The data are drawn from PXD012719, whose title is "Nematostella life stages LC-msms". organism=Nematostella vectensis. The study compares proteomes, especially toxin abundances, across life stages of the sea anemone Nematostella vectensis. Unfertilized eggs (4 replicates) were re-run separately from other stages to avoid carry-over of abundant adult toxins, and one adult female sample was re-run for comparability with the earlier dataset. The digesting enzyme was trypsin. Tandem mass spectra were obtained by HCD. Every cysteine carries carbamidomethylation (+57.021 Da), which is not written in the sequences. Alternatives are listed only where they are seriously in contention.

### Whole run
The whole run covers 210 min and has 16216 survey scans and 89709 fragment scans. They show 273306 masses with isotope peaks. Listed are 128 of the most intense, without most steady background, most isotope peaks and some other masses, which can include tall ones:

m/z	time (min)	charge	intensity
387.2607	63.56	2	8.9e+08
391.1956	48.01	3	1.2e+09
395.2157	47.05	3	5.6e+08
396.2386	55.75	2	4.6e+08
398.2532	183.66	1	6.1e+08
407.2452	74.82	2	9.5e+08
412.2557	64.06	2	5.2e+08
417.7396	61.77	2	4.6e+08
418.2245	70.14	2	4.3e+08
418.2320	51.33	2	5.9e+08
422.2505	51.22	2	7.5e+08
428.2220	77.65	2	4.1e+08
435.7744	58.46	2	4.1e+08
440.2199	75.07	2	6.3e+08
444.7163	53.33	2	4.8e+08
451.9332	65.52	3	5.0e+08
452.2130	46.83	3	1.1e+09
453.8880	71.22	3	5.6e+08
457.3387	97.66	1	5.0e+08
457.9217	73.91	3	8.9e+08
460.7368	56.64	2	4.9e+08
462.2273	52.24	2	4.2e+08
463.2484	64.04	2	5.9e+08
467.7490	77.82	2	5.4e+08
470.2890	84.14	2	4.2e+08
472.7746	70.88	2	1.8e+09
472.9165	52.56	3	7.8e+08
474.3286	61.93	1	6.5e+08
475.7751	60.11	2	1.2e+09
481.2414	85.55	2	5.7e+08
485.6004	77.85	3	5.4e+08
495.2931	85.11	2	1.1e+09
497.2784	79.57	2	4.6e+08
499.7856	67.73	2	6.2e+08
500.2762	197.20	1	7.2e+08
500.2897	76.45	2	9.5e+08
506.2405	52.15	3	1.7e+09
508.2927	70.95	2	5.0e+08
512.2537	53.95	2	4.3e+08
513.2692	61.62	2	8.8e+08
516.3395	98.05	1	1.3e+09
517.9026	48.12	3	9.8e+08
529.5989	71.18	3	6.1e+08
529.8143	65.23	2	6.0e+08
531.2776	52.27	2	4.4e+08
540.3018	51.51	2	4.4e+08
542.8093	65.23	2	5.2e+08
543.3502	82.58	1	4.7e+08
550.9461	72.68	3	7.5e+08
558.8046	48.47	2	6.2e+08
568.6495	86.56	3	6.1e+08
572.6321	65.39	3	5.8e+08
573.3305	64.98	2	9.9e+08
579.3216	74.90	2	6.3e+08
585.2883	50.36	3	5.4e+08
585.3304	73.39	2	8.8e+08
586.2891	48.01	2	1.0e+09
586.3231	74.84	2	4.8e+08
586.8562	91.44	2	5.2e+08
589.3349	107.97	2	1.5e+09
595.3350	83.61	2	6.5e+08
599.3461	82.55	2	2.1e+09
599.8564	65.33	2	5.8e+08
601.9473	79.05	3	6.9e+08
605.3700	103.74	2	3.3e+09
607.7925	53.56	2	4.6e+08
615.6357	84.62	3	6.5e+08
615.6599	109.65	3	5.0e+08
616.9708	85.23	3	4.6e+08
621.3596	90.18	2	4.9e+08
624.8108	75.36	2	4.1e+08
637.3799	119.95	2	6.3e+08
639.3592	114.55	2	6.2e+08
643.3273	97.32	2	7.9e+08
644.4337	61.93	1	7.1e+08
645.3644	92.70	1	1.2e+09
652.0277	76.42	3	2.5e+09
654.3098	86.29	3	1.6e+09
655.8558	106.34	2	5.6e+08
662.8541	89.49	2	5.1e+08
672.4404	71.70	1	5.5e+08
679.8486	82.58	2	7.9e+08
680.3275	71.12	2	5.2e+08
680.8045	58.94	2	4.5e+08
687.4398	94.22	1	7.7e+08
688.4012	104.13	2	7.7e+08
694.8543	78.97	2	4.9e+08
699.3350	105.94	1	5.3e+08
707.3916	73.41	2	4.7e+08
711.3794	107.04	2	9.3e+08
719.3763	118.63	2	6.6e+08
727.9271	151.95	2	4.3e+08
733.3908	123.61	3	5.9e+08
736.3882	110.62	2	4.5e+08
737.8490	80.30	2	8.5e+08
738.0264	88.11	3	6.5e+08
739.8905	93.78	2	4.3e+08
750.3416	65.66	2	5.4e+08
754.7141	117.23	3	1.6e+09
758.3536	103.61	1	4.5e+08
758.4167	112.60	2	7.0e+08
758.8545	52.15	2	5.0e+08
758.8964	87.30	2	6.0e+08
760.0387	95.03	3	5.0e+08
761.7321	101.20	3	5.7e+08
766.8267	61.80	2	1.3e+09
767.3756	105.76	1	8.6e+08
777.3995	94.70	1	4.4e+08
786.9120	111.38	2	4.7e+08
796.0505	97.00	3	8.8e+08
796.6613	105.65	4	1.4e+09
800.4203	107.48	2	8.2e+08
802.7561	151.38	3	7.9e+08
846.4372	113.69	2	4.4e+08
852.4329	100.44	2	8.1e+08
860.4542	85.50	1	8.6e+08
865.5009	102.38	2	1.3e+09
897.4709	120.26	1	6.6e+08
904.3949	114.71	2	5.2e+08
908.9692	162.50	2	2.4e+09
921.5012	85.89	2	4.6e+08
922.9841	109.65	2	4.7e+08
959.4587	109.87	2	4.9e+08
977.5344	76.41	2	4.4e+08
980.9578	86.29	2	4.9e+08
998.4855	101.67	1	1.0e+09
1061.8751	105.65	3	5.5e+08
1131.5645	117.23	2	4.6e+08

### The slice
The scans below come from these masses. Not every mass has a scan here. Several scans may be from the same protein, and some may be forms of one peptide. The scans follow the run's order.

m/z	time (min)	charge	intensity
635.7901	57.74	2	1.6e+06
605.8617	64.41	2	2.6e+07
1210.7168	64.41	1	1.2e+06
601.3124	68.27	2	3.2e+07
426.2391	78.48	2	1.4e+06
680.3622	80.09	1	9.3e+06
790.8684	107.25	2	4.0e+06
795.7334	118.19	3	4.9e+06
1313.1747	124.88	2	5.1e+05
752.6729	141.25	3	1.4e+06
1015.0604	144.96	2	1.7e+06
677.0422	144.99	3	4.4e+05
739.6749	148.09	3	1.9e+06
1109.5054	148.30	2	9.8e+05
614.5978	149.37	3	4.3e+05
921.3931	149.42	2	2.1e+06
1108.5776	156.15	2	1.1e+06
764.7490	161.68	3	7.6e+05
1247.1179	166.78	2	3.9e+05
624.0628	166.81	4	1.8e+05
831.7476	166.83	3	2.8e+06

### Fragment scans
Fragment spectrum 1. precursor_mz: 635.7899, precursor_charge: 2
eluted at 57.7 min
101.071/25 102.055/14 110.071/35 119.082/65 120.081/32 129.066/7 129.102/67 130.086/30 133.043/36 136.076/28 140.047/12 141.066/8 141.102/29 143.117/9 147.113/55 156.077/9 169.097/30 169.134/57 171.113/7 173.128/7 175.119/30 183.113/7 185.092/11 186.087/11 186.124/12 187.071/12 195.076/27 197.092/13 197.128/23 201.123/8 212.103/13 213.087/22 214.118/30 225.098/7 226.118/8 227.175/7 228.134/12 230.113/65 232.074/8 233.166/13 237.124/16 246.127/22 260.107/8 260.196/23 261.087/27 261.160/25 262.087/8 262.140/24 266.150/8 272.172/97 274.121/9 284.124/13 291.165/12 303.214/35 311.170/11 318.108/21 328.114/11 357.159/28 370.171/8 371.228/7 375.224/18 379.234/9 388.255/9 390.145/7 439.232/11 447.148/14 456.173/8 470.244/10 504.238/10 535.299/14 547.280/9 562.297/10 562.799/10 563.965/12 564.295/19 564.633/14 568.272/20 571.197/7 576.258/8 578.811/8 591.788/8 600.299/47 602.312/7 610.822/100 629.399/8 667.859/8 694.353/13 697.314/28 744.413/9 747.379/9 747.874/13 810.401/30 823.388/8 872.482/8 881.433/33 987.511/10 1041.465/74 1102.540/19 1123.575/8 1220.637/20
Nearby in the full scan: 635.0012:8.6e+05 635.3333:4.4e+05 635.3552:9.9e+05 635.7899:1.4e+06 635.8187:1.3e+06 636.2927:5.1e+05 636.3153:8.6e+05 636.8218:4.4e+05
Peptide: TQCALEEYTR [confident, 99%]
Labelled peaks:
175.119,y1
439.232,y3
568.272,y4
697.314,y5
810.401,y6
881.433,y7
1041.465,y8
230.113,b2
390.145,b3
576.258,y9-H2O++
212.103,b2-H2O
213.087,b2-NH3
101.071,Imm-Q
102.055,Imm-E
133.043,Imm-C(cam)
136.076,Imm-Y

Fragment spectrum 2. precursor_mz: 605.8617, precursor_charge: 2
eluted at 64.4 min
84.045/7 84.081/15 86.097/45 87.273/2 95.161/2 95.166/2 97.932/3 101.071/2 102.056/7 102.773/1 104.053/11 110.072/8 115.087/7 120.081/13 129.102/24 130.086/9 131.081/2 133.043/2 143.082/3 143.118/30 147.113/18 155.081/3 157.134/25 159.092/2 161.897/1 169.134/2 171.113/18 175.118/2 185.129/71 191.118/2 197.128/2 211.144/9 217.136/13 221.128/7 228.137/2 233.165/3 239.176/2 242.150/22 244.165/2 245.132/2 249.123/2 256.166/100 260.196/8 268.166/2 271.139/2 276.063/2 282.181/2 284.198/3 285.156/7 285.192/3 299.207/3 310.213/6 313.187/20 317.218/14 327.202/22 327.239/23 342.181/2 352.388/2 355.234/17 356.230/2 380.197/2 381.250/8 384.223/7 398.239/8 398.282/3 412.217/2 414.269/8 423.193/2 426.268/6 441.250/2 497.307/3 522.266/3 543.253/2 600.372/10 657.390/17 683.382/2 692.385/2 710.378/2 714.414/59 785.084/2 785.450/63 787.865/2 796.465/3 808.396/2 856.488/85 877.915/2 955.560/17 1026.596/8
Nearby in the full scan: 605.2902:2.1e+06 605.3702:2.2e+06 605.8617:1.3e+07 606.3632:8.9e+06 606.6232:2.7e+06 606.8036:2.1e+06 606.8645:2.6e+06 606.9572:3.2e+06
Peptide: LAAVAAGGPSVGIK [confident, 99%]
Labelled peaks:
147.113,y1
260.196,y2
317.218,y3
600.372,y6
657.390,y7
714.414,y8
785.450,y9
856.488,y10
955.560,y11
1026.596,y12
185.129,b2
256.166,b3
355.234,b4
426.268,b5
497.307,b6
129.102,y1-H2O
130.086,y1-NH3
299.207,y3-H2O
384.223,y9-H2O++
157.134,a2
327.239,a4
115.087,int(AA-CO)
143.082,int(AA)
143.118,int(AV-CO)
155.081,int(GP)
171.113,int(AV)
242.150,int(AAV)
313.187,int(AAVA)
84.081,Imm-K-NH3
86.097,Imm-L/I

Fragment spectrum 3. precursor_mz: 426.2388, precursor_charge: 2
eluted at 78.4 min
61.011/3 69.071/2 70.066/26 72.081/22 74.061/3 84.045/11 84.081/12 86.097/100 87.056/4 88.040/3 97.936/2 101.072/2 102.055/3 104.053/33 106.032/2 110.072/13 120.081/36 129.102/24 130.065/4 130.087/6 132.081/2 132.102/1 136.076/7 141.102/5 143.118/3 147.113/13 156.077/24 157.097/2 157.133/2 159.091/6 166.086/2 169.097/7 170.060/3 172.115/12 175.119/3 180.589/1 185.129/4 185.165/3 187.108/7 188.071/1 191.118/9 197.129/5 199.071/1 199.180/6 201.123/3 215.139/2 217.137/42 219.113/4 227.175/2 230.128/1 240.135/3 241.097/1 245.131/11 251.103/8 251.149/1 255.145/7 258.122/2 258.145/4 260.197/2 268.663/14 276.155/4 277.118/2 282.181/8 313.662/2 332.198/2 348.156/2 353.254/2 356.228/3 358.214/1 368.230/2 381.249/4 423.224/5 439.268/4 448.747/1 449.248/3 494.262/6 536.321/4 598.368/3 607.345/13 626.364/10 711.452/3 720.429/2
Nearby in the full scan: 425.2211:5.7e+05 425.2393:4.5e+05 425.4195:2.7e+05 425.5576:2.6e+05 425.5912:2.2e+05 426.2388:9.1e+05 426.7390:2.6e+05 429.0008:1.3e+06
Peptide: MLLAFEK [confident, 99%]
Labelled peaks:
147.113,y1
276.155,y2
423.224,y3
494.262,y4
607.345,y5
720.429,y6
245.131,b2
358.214,b3
129.102,y1-H2O
130.087,y1-NH3
258.145,y2-H2O
217.137,a2
157.133,int(LA-CO)
185.129,int(LA)
191.118,int(AF-CO)
199.180,int(LL-CO)
219.113,int(AF)
227.175,int(LL)
277.118,int(FE)
332.198,int(LAF)
348.156,int(AFE)
84.045,Imm-E-H2O
84.081,Imm-K-NH3
86.097,Imm-L/I
102.055,Imm-E
104.053,Imm-M
120.081,Imm-F

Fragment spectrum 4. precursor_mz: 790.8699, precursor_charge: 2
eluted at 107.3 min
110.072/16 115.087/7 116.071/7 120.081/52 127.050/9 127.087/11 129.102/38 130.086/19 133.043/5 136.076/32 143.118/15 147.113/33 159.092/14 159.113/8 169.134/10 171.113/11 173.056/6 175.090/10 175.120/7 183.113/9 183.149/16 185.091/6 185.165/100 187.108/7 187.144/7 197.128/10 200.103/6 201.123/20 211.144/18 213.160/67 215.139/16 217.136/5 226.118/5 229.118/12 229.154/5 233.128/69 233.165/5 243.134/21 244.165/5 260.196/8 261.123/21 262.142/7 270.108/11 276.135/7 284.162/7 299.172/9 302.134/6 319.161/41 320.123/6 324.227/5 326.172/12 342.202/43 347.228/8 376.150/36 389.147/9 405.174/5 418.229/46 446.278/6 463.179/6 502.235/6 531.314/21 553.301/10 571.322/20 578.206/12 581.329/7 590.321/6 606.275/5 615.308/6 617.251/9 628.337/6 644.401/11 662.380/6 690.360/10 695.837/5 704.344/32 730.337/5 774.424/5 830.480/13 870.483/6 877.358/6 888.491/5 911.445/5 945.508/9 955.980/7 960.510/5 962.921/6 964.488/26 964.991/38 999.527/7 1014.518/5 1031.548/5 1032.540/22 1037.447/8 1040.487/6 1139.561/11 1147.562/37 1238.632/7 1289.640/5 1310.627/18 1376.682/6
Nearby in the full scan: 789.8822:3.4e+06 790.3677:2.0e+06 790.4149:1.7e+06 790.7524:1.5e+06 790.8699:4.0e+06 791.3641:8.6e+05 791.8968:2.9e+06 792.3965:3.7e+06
Peptide: GDPYDSDWLIVGDK selected as M+1 [confident, 99%]
Labelled peaks:
147.113,y1
262.142,y2
319.161,y3
418.229,y4
531.314,y5
644.401,y6
830.480,y7
945.508,y8
1032.540,y9
1147.562,y10
1310.627,y11
704.344,y12++
173.056,b2
270.108,b3
129.102,y1-H2O
130.086,y1-NH3
302.134,y3-NH3
1014.518,y9-H2O
695.837,y12-NH3++
376.150,int(DPY)
389.147,int(SDW)
463.179,int(PYDS)
578.206,int(PYDSD)
136.076,Imm-Y
159.092,Imm-W

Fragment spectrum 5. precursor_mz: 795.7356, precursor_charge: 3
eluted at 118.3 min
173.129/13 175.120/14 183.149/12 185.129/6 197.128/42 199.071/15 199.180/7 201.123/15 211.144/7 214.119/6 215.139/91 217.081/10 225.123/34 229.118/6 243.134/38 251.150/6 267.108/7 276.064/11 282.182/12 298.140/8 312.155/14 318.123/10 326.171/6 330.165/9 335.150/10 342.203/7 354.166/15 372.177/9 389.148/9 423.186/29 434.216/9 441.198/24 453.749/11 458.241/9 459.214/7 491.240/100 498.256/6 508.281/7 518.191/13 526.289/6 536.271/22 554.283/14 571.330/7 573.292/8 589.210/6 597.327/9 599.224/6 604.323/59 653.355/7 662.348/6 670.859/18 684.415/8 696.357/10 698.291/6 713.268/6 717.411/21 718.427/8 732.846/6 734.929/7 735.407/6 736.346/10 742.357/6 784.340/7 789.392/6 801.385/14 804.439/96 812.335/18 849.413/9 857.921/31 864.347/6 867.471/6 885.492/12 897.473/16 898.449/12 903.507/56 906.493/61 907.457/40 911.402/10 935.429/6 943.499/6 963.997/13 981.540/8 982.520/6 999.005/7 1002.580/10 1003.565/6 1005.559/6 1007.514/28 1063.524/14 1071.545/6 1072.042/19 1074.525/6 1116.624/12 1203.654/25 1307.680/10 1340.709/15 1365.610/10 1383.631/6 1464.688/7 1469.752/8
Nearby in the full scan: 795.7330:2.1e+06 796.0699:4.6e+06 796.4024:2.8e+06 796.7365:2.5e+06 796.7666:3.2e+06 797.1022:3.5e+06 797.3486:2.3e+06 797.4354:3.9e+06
Peptide: ELESLVNMEHSNVVSLLGVCR [confident, 99%]
Labelled peaks:
175.120,y1
335.150,y2
434.216,y3
491.240,y4
604.323,y5
717.411,y6
804.439,y7
903.507,y8
1002.580,y9
1116.624,y10
1203.654,y11
1340.709,y12
670.859,y12++
1469.752,y13
857.921,y15++
907.457,y16++
963.997,y17++
1007.514,y18++
1072.042,y19++
243.134,b2
372.177,b3
1383.631,b12
318.123,y2-NH3
885.492,y8-H2O
662.348,y12-NH3++
849.413,y15-NH3++
999.005,y18-NH3++
1063.524,y19-NH3++
225.123,b2-H2O
354.166,b3-H2O
441.198,b4-H2O
554.283,b5-H2O
653.355,b6-H2O
1365.610,b12-H2O
1464.688,b13-H2O
732.846,b13-H2O++
215.139,a2
173.129,int(SL-CO)
199.071,int(ES-H2O)
201.123,int(SL)
214.119,int(VN)
217.081,int(ES)
267.108,int(EH)
312.155,int(LES-H2O)
330.165,int(LES)
458.241,int(LVNM)

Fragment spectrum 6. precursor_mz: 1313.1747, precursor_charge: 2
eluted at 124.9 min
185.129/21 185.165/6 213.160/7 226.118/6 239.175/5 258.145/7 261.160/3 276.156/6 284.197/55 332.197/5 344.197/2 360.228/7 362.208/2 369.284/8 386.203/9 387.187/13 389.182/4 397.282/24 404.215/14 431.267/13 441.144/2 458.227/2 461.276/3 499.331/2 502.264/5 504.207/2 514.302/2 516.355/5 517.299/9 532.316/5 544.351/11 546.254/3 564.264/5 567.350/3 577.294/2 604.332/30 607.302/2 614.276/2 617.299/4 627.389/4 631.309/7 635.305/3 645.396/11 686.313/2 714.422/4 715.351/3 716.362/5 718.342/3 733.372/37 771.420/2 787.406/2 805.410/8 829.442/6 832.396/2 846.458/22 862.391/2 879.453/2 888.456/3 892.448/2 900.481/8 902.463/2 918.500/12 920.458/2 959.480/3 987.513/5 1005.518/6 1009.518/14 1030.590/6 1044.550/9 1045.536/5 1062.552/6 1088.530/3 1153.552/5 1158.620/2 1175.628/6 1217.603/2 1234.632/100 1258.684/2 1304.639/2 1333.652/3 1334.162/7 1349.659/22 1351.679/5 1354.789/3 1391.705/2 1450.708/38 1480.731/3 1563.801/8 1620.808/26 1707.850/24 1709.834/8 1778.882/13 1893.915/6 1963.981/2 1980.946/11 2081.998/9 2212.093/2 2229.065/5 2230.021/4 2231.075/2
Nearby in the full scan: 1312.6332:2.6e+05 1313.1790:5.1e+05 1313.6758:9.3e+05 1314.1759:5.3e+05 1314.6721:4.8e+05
Peptide: AIVLFTSDASGLTDPQYIESLQEK [confident, 99%]
Labelled peaks:
276.156,y2
404.215,y3
517.299,y4
604.332,y5
733.372,y6
846.458,y7
1009.518,y8
1234.632,y10
1349.659,y11
1450.708,y12
1563.801,y13
1620.808,y14
1707.850,y15
1778.882,y16
1893.915,y17
1980.946,y18
2081.998,y19
2229.065,y20
185.129,b2
284.197,b3
397.282,b4
544.351,b5
645.396,b6
918.500,b9
1005.518,b10
1062.552,b11
1175.628,b12
1391.705,b14
258.145,y2-H2O
386.203,y3-H2O
387.187,y3-NH3
1217.603,y10-NH3
627.389,b6-H2O
714.422,b7-H2O
829.442,b8-H2O
900.481,b9-H2O
987.513,b10-H2O
1044.550,b11-H2O
1258.684,b13-H2O
369.284,a4
516.355,a5
185.165,int(IV-CO)
213.160,int(IV)
226.118,int(PQ)
261.160,int(LF)
344.197,int(LFT-H2O)
360.228,int(VLF)
362.208,int(LFT)
389.182,int(PQY)
458.227,int(ESLQ)
461.276,int(VLFT)
502.264,int(PQYI)
504.207,int(DPQY)
631.309,int(PQYIE)
718.342,int(PQYIES)

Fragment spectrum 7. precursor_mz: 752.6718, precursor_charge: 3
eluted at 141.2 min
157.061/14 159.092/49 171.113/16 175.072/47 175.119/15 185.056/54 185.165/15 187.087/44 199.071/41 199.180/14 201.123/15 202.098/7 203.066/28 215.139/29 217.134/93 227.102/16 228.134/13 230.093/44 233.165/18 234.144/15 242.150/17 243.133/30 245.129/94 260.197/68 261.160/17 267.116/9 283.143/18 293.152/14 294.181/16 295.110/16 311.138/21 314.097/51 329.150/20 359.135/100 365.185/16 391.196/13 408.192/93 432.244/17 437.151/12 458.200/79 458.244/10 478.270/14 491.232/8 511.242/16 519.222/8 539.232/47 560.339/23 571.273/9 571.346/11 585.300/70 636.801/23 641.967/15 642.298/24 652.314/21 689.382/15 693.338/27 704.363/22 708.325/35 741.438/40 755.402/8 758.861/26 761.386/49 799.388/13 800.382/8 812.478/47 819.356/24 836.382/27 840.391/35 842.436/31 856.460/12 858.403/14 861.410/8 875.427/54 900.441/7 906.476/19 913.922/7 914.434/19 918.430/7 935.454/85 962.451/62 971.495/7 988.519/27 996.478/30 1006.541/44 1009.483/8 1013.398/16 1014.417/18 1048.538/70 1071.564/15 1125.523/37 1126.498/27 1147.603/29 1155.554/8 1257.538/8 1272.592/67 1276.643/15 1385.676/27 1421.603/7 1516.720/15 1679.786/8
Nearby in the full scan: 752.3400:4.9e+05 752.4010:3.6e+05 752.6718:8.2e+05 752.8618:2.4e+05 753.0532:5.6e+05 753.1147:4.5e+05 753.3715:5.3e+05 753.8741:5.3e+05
Peptide: DSEPFYMIFECFEKGDLK selected as M+1 [confident, 99%]
Labelled peaks:
260.197,y2
432.244,y4
560.339,y5
689.382,y6
996.478,y8
1125.523,y9
1272.592,y10
636.801,y10++
1385.676,y11
693.338,y11++
1516.720,y12
758.861,y12++
1679.786,y13
840.391,y13++
913.922,y14++
962.451,y15++
641.967,y15+++
203.066,b2
185.056,b2-H2O
314.097,b3-H2O
175.072,a2
408.192,int(PFY)
437.151,int(FEC)
539.232,int(PFYM)
652.314,int(PFYMI)
799.388,int(PFYMIF)
642.298,y15+++ M+1

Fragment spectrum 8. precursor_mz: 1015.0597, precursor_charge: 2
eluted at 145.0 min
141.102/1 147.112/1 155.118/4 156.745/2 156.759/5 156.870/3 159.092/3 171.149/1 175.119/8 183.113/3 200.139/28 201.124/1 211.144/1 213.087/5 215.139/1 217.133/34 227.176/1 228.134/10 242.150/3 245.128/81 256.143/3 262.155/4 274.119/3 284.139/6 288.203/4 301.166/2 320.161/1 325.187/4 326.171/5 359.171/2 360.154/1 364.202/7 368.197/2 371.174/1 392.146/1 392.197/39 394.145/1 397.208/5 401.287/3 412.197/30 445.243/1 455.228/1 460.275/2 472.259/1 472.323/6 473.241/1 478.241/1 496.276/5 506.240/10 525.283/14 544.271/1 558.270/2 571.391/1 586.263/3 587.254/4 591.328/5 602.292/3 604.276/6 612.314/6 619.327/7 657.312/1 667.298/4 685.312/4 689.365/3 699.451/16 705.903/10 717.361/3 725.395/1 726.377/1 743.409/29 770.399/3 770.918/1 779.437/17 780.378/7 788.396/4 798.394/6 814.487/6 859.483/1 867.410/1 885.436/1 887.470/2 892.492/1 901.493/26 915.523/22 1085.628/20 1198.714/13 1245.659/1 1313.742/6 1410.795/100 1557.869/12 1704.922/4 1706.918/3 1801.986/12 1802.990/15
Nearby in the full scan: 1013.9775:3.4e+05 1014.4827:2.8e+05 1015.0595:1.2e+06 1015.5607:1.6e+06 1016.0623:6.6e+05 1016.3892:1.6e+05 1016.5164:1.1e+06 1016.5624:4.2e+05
Peptide: NIPFFPDLAVTDQVALLR [confident, 99%]
Labelled peaks:
175.119,y1
288.203,y2
401.287,y3
472.323,y4
571.391,y5
699.451,y6
814.487,y7
915.523,y8
1085.628,y10
1198.714,y11
1313.742,y12
1410.795,y13
705.903,y13++
1557.869,y14
779.437,y14++
1704.922,y15
1801.986,y16
901.493,y16++
228.134,b2
325.187,b3
472.259,b4
619.327,b5
770.918,y14-NH3++
892.492,y16-H2O++
455.228,b4-NH3
602.292,b5-NH3
200.139,a2
591.328,a5
183.113,int(VT-H2O)
201.124,int(VT)
211.144,int(IP)
213.087,int(PD)
217.133,int(PF-CO)
227.176,int(LL)
245.128,int(PF)
326.171,int(PDL)
360.154,int(FPD)
392.197,int(PFF)
397.208,int(PDLA)
473.241,int(FPDL)
496.276,int(PDLAV)
604.276,int(PFFPD)
717.361,int(PFFPDL)
1802.990,y16 M+1

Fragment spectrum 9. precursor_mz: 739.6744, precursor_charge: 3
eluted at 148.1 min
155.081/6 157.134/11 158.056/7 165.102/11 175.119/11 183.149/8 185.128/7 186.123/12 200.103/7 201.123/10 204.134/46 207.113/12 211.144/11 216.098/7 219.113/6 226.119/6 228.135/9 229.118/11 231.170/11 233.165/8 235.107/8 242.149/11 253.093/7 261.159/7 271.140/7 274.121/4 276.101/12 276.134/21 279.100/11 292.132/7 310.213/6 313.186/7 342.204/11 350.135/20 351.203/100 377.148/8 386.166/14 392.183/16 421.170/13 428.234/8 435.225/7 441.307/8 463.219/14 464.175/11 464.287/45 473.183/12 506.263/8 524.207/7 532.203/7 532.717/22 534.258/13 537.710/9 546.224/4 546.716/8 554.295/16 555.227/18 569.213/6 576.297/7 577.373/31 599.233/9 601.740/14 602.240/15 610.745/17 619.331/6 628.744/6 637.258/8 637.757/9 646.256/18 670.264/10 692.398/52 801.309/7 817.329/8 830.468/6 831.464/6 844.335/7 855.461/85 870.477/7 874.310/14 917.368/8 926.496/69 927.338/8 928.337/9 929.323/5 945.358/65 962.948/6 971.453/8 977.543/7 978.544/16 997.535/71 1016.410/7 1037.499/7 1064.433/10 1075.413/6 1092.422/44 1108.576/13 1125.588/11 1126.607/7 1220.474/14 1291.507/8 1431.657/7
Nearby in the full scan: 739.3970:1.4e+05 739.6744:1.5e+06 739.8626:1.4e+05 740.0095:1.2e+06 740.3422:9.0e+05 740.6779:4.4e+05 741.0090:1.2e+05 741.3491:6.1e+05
Peptide: SGMTNMHDAFQAAYDIIFGK [confident, 99%]
Labelled peaks:
204.134,y2
351.203,y3
464.287,y4
577.373,y5
692.398,y6
855.461,y7
428.234,y7++
926.496,y8
997.535,y9
1125.588,y10
971.453,y17++
276.101,b3
377.148,b4
874.310,b8
945.358,b9
473.183,b9++
1092.422,b10
546.716,b10++
1220.474,b11
610.745,b11++
1291.507,b12
646.256,b12++
186.123,y2-H2O
1108.576,y10-NH3
554.295,y10-H2O++
962.948,y17-NH3++
927.338,b9-H2O
928.337,b9-NH3
464.175,b9-H2O++
537.710,b10-H2O++
601.740,b11-H2O++
637.258,b12-H2O++
637.757,b12-NH3++
1064.433,a10
200.103,int(QA)
201.123,int(DI-CO)
207.113,int(AY-CO)
216.098,int(TN)
219.113,int(AF)
229.118,int(DI)
233.165,int(IF-CO)
235.107,int(AY)
253.093,int(HD)
261.159,int(IF)
271.140,int(QAA)
276.134,int(FQ)
279.100,int(YD)
342.204,int(DII)
350.135,int(AYD)
392.183,int(YDI)
421.170,int(AAYD)
463.219,int(AYDI)
602.240,b11-H2O++ M+1

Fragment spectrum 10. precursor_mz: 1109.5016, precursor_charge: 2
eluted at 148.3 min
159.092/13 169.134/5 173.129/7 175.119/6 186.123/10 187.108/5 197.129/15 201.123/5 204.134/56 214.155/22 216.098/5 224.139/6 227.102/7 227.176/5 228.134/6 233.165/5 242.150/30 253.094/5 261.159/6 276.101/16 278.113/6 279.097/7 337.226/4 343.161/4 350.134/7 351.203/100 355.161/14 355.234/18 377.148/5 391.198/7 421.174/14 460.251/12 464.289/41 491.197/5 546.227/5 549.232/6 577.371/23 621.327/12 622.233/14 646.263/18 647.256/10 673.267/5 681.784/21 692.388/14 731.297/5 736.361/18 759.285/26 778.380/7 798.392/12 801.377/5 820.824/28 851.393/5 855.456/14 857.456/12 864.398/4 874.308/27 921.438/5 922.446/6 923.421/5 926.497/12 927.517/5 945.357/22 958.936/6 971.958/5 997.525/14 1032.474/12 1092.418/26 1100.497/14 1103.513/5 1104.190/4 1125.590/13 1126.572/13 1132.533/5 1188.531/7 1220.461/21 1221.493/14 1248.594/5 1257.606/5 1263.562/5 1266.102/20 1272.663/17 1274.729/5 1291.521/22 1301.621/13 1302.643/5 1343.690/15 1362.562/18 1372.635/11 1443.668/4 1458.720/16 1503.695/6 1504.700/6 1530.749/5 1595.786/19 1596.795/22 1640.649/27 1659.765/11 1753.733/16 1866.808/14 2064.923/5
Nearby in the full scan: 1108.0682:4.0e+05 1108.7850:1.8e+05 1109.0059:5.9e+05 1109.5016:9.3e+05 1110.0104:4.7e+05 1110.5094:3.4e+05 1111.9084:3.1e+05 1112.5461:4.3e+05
Peptide: SGMTNMHDAFQAAYDIIFGK selected as M+1 [probable, 90%]
Labelled peaks:
204.134,y2
351.203,y3
464.289,y4
577.371,y5
692.388,y6
855.456,y7
926.497,y8
997.525,y9
1125.590,y10
1272.663,y11
1343.690,y12
1458.720,y13
1595.786,y14
798.392,y14++
276.101,b3
377.148,b4
491.197,b5
622.233,b6
759.285,b7
874.308,b8
945.357,b9
1092.418,b10
1220.461,b11
1291.521,b12
646.263,b12++
1362.562,b13
681.784,b13++
1640.649,b15
820.824,b15++
1753.733,b16
1866.808,b17
186.123,y2-H2O
187.108,y2-NH3
673.267,b13-NH3++
731.297,a7
1100.497,precursor-NH3++
216.098,int(TN)
227.176,int(II)
233.165,int(IF-CO)
253.094,int(HD)
261.159,int(IF)
279.097,int(YD)
350.134,int(AYD)
421.174,int(AAYD)
1596.795,y14 M+1

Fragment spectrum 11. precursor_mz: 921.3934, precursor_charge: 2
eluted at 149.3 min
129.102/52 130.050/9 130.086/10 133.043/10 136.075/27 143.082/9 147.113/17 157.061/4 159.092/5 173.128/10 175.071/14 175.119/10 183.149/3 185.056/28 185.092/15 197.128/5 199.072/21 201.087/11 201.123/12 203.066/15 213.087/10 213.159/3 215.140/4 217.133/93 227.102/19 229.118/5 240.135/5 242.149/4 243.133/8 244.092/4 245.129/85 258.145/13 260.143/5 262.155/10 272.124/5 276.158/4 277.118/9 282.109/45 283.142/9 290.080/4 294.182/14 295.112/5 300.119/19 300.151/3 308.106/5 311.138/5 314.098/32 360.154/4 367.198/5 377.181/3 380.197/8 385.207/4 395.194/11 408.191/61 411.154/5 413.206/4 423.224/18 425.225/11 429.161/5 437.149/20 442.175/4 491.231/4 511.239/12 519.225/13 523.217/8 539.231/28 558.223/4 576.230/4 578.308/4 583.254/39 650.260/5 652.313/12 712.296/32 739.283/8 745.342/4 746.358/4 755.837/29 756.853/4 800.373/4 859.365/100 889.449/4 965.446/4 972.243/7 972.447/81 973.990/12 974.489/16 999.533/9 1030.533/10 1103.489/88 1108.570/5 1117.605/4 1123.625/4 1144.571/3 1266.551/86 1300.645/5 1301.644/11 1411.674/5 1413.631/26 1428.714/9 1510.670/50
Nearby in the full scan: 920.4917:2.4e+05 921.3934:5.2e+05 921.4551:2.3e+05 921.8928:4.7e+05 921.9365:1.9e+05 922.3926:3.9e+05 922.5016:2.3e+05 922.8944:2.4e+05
Peptide: DSEPFYMIFECFEK [confident, 99%]
Labelled peaks:
147.113,y1
276.158,y2
423.224,y3
583.254,y4
712.296,y5
859.365,y6
972.447,y7
1103.489,y8
1266.551,y9
1413.631,y10
1510.670,y11
755.837,y11++
203.066,b2
429.161,b4
576.230,b5
129.102,y1-H2O
130.086,y1-NH3
258.145,y2-H2O
185.056,b2-H2O
314.098,b3-H2O
411.154,b4-H2O
558.223,b5-H2O
175.071,a2
217.133,int(PF-CO)
227.102,int(EP)
245.129,int(PF)
277.118,int(FE)
283.142,int(FY-CO)
290.080,int(EC)
295.112,int(YM)
308.106,int(CF)
311.138,int(FY)
408.191,int(PFY)
437.149,int(FEC)
539.231,int(PFYM)
652.313,int(PFYMI)
133.043,Imm-C(cam)
136.075,Imm-Y

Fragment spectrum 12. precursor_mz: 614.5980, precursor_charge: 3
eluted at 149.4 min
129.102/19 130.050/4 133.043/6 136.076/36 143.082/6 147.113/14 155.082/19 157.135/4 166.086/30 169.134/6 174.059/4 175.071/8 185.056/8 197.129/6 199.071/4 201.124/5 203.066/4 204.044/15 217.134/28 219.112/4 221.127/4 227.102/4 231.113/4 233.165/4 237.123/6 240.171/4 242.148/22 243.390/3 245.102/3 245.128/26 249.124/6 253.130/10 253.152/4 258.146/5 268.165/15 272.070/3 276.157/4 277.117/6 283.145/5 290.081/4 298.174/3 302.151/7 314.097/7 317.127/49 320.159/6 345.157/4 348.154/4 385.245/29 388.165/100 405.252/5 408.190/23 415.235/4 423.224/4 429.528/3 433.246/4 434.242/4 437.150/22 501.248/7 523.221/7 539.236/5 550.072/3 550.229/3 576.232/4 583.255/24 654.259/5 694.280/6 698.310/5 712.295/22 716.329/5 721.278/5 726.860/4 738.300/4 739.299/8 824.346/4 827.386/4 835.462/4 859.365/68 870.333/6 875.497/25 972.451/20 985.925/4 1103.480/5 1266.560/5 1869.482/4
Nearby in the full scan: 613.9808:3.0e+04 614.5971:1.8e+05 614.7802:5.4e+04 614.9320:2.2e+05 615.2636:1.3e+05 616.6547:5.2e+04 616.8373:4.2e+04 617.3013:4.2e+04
The same neutral mass as scan 11, in a different charge state and at about the same time. Recurring here: scan 11's y2, y3, y4, y5, y6, y7, y8 and y9.
Peptide: DSEPFYMIFECFEK [confident, 99%]
Labelled peaks:
147.113,y1
276.157,y2
423.224,y3
583.255,y4
712.295,y5
859.365,y6
972.451,y7
1103.480,y8
1266.560,y9
203.066,b2
576.232,b5
739.299,b6
870.333,b7
129.102,y1-H2O
258.146,y2-H2O
694.280,y5-H2O
698.310,y10-H2O++
185.056,b2-H2O
314.097,b3-H2O
721.278,b6-H2O
175.071,a2
408.190,int(PFY)
437.150,int(FEC)
539.236,int(PFYM)
133.043,Imm-C(cam)
136.076,Imm-Y

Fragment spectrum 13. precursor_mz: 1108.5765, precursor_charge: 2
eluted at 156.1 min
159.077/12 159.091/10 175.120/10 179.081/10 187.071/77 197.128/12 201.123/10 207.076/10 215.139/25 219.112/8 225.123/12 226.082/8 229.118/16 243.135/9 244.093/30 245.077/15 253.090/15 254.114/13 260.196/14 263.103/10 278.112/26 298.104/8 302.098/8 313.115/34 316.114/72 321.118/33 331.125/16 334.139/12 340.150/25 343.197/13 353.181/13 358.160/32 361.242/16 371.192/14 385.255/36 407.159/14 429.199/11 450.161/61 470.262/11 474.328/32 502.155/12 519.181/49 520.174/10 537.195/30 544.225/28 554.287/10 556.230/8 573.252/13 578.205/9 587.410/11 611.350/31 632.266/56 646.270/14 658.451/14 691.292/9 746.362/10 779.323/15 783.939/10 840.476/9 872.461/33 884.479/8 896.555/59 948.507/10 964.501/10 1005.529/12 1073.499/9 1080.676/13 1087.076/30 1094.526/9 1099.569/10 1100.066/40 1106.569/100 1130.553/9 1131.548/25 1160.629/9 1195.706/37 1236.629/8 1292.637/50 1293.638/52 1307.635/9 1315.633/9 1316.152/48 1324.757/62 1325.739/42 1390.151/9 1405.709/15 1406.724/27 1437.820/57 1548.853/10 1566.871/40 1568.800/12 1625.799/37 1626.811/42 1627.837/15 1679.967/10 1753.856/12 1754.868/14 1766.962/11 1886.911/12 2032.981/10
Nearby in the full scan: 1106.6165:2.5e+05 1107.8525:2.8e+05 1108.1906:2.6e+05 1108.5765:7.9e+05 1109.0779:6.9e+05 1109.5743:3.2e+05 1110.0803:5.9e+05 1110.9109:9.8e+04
Peptide: (+43.01)-YNESLELEDAIHTAILTLK [probable, 90%]
Labelled peaks:
260.196,y2
361.242,y3
474.328,y4
587.410,y5
658.451,y6
896.555,y8
1080.676,y10
1195.706,y11
1324.757,y12
1437.820,y13
1566.871,y14
783.939,y14++
1679.967,y15
840.476,y15++
1766.962,y16
948.507,y17++
1005.529,y18++
207.076,b1
321.118,b2
450.161,b3
537.195,b4
779.323,b6
1548.853,y14-H2O
519.181,b4-H2O
520.174,b4-NH3
632.266,b5-H2O
179.081,a1
1099.569,precursor-H2O++
1100.066,precursor-NH3++
298.104,int(EDA-H2O)
313.115,int(NES-H2O)
316.114,int(EDA)
331.125,int(NES)
340.150,int(LED-H2O)
358.160,int(LED)
429.199,int(LEDA)

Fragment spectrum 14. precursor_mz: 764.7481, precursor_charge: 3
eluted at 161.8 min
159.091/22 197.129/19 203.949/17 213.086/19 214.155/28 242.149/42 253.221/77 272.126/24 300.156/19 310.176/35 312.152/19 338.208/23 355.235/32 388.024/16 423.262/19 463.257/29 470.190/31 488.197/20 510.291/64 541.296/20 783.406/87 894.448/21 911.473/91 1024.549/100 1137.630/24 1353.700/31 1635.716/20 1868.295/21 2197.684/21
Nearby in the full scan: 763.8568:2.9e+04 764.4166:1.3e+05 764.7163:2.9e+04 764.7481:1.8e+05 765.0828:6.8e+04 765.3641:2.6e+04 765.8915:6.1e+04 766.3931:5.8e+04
Peptide: QLLGELNGIDTLLQCLSLYK selected as M+1 [likely, 75%]; else QLLGELN(+0.98)GIDTLLQCLSLYK [unlikely, 20%]
Deamidation and a 13C precursor both add about 1 Da.
Labelled peaks for the leading candidate:
310.176,y2
423.262,y3
510.291,y4
783.406,y6
911.473,y7
1024.549,y8
1137.630,y9
1353.700,y11
242.149,b2
355.235,b3
541.296,b5
338.208,b3-NH3
214.155,a2
300.156,int(LGE)

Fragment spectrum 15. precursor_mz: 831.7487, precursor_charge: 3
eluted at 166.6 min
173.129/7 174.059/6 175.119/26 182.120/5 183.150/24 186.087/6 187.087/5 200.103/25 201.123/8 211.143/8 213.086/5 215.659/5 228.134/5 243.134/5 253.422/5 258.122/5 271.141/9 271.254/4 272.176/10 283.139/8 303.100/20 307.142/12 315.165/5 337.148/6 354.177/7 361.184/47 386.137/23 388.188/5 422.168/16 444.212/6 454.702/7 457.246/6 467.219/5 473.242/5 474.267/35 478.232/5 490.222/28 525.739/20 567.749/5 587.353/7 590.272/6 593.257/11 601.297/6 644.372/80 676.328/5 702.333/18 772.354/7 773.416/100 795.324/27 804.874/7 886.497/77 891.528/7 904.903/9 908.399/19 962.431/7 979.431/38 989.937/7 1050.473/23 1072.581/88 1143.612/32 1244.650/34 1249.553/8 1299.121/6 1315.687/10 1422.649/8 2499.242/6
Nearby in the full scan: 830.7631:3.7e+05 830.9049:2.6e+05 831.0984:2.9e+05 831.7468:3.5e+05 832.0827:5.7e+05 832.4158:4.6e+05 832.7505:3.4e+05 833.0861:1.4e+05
Peptide: DAKYDSDLAAQATAWIEGILGER [confident, 99%]
Labelled peaks:
175.119,y1
361.184,y3
474.267,y4
587.353,y5
644.372,y6
773.416,y7
886.497,y8
1072.581,y9
1143.612,y10
1244.650,y11
1315.687,y12
315.165,b3
478.232,b4
593.257,b5
795.324,b7
908.399,b8
454.702,b8++
979.431,b9
490.222,b9++
1050.473,b10
525.739,b10++
1249.553,b12
457.246,y4-NH3
702.333,b14-H2O++
200.103,int(AQ)
243.134,int(IE)
258.122,int(AW)
271.141,int(AAQ)

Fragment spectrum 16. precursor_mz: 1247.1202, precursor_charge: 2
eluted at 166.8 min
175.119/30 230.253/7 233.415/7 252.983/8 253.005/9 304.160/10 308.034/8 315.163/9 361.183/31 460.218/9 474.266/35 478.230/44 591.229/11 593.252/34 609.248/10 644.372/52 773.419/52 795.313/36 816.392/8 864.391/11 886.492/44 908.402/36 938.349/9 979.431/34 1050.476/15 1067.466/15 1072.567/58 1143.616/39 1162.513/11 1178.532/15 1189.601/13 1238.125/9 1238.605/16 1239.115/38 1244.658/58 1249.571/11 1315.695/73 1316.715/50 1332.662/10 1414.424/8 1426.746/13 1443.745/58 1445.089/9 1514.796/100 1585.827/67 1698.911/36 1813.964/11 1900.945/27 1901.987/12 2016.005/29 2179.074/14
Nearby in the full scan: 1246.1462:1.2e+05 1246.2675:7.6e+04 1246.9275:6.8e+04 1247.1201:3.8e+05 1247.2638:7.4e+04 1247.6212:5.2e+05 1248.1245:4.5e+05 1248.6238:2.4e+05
Same neutral mass as scan 15, in a different charge state and at about the same time. The peaks in common include scan 15's y4, y6, y7, y8, y9, y10, y11 and y12.
Peptide: DAKYDSDLAAQATAWIEGILGER [confident, 99%]
Labelled peaks:
175.119,y1
304.160,y2
361.183,y3
474.266,y4
644.372,y6
773.419,y7
886.492,y8
1072.567,y9
1143.616,y10
1244.658,y11
1315.695,y12
1443.745,y13
1514.796,y14
1585.827,y15
1698.911,y16
1813.964,y17
1900.945,y18
2016.005,y19
2179.074,y20
1189.601,y22++
315.163,b3
478.230,b4
593.252,b5
795.313,b7
908.402,b8
979.431,b9
1050.476,b10
1178.532,b11
1249.571,b12
1426.746,y13-NH3
460.218,b4-H2O
1238.125,precursor-H2O++
1238.605,precursor-NH3++
1239.115,precursor-NH3++ M+1

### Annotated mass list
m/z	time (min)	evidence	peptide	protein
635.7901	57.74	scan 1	TQCALEEYTR	Uncharacterized protein (A7SF49)
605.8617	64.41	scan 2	LAAVAAGGPSVGIK	Proteasome subunit alpha type (A7S263)
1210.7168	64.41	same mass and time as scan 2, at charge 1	LAAVAAGGPSVGIK	Proteasome subunit alpha type (A7S263)
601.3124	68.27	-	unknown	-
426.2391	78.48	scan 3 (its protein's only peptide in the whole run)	MLLAFEK	Beta-catenin-like protein 1 (A7S818) (rests on one peptide)
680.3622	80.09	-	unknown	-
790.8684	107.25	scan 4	GDPYDSDWLIVGDK selected as M+1	Sushi, von Willebrand factor type A, EGF and pentraxin domain-containing protein 1 (A7RFK1)
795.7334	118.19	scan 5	ELESLVNMEHSNVVSLLGVCR	Tyrosine-protein kinase receptor (A7S4Y9)
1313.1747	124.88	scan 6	AIVLFTSDASGLTDPQYIESLQEK	Uncharacterized protein (A7SF49)
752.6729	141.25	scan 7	DSEPFYMIFECFEKGDLK selected as M+1	Tyrosine-protein kinase receptor (A7S4Y9)
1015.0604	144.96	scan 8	NIPFFPDLAVTDQVALLR	Uncharacterized protein (A7SF49)
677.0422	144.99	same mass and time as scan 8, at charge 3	NIPFFPDLAVTDQVALLR	Uncharacterized protein (A7SF49)
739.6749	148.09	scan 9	SGMTNMHDAFQAAYDIIFGK	Sushi, von Willebrand factor type A, EGF and pentraxin domain-containing protein 1 (A7RFK1)
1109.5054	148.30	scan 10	SGMTNMHDAFQAAYDIIFGK selected as M+1	Sushi, von Willebrand factor type A, EGF and pentraxin domain-containing protein 1 (A7RFK1)
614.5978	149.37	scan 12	DSEPFYMIFECFEK	Tyrosine-protein kinase receptor (A7S4Y9)
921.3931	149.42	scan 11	DSEPFYMIFECFEK	Tyrosine-protein kinase receptor (A7S4Y9)
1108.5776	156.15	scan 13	(+43.01)-YNESLELEDAIHTAILTLK	Proteasome subunit alpha type (A7S263)
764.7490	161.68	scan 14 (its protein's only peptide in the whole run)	QLLGELNGIDTLLQCLSLYK selected as M+1 (uncertain)	Beta-catenin-like protein 1 (A7S818) (rests on one peptide)
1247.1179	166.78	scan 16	DAKYDSDLAAQATAWIEGILGER	Transgelin (A7RPC0)
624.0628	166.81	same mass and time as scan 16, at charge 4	DAKYDSDLAAQATAWIEGILGER	Transgelin (A7RPC0)
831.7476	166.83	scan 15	DAKYDSDLAAQATAWIEGILGER	Transgelin (A7RPC0)

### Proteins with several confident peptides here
- Scans 1, 6 and 8: 3 peptides of Uncharacterized protein (NEMVEDRAFT_v1g189134, A7SF49). These scans cover residues 181-198 and 269-302 of its 366 residues.
- Scans 2 and 13: 2 peptides of Proteasome subunit alpha type (NEMVEDRAFT_v1g165493, A7S263). These scans cover residues 25-38 and 177-195 of its 234 residues.
- Scans 3 and 14: 2 peptides of Beta-catenin-like protein 1 (NEMVEDRAFT_v1g186817, A7S818). These scans cover residues 77-83 and 270-289 of its 555 residues.
- Scans 4, 9 and 10: 2 peptides of Sushi, von Willebrand factor type A, EGF and pentraxin domain-containing protein 1 (NEMVEDRAFT_v1g79796, A7RFK1). These scans cover residues 88-107 and 191-204 of its 1418 residues.
- Scans 5, 7, 11 and 12: 3 peptides of Tyrosine-protein kinase receptor (NEMVEDRAFT_v1g229403, A7S4Y9). These scans cover residues 58-96 of its 277 residues.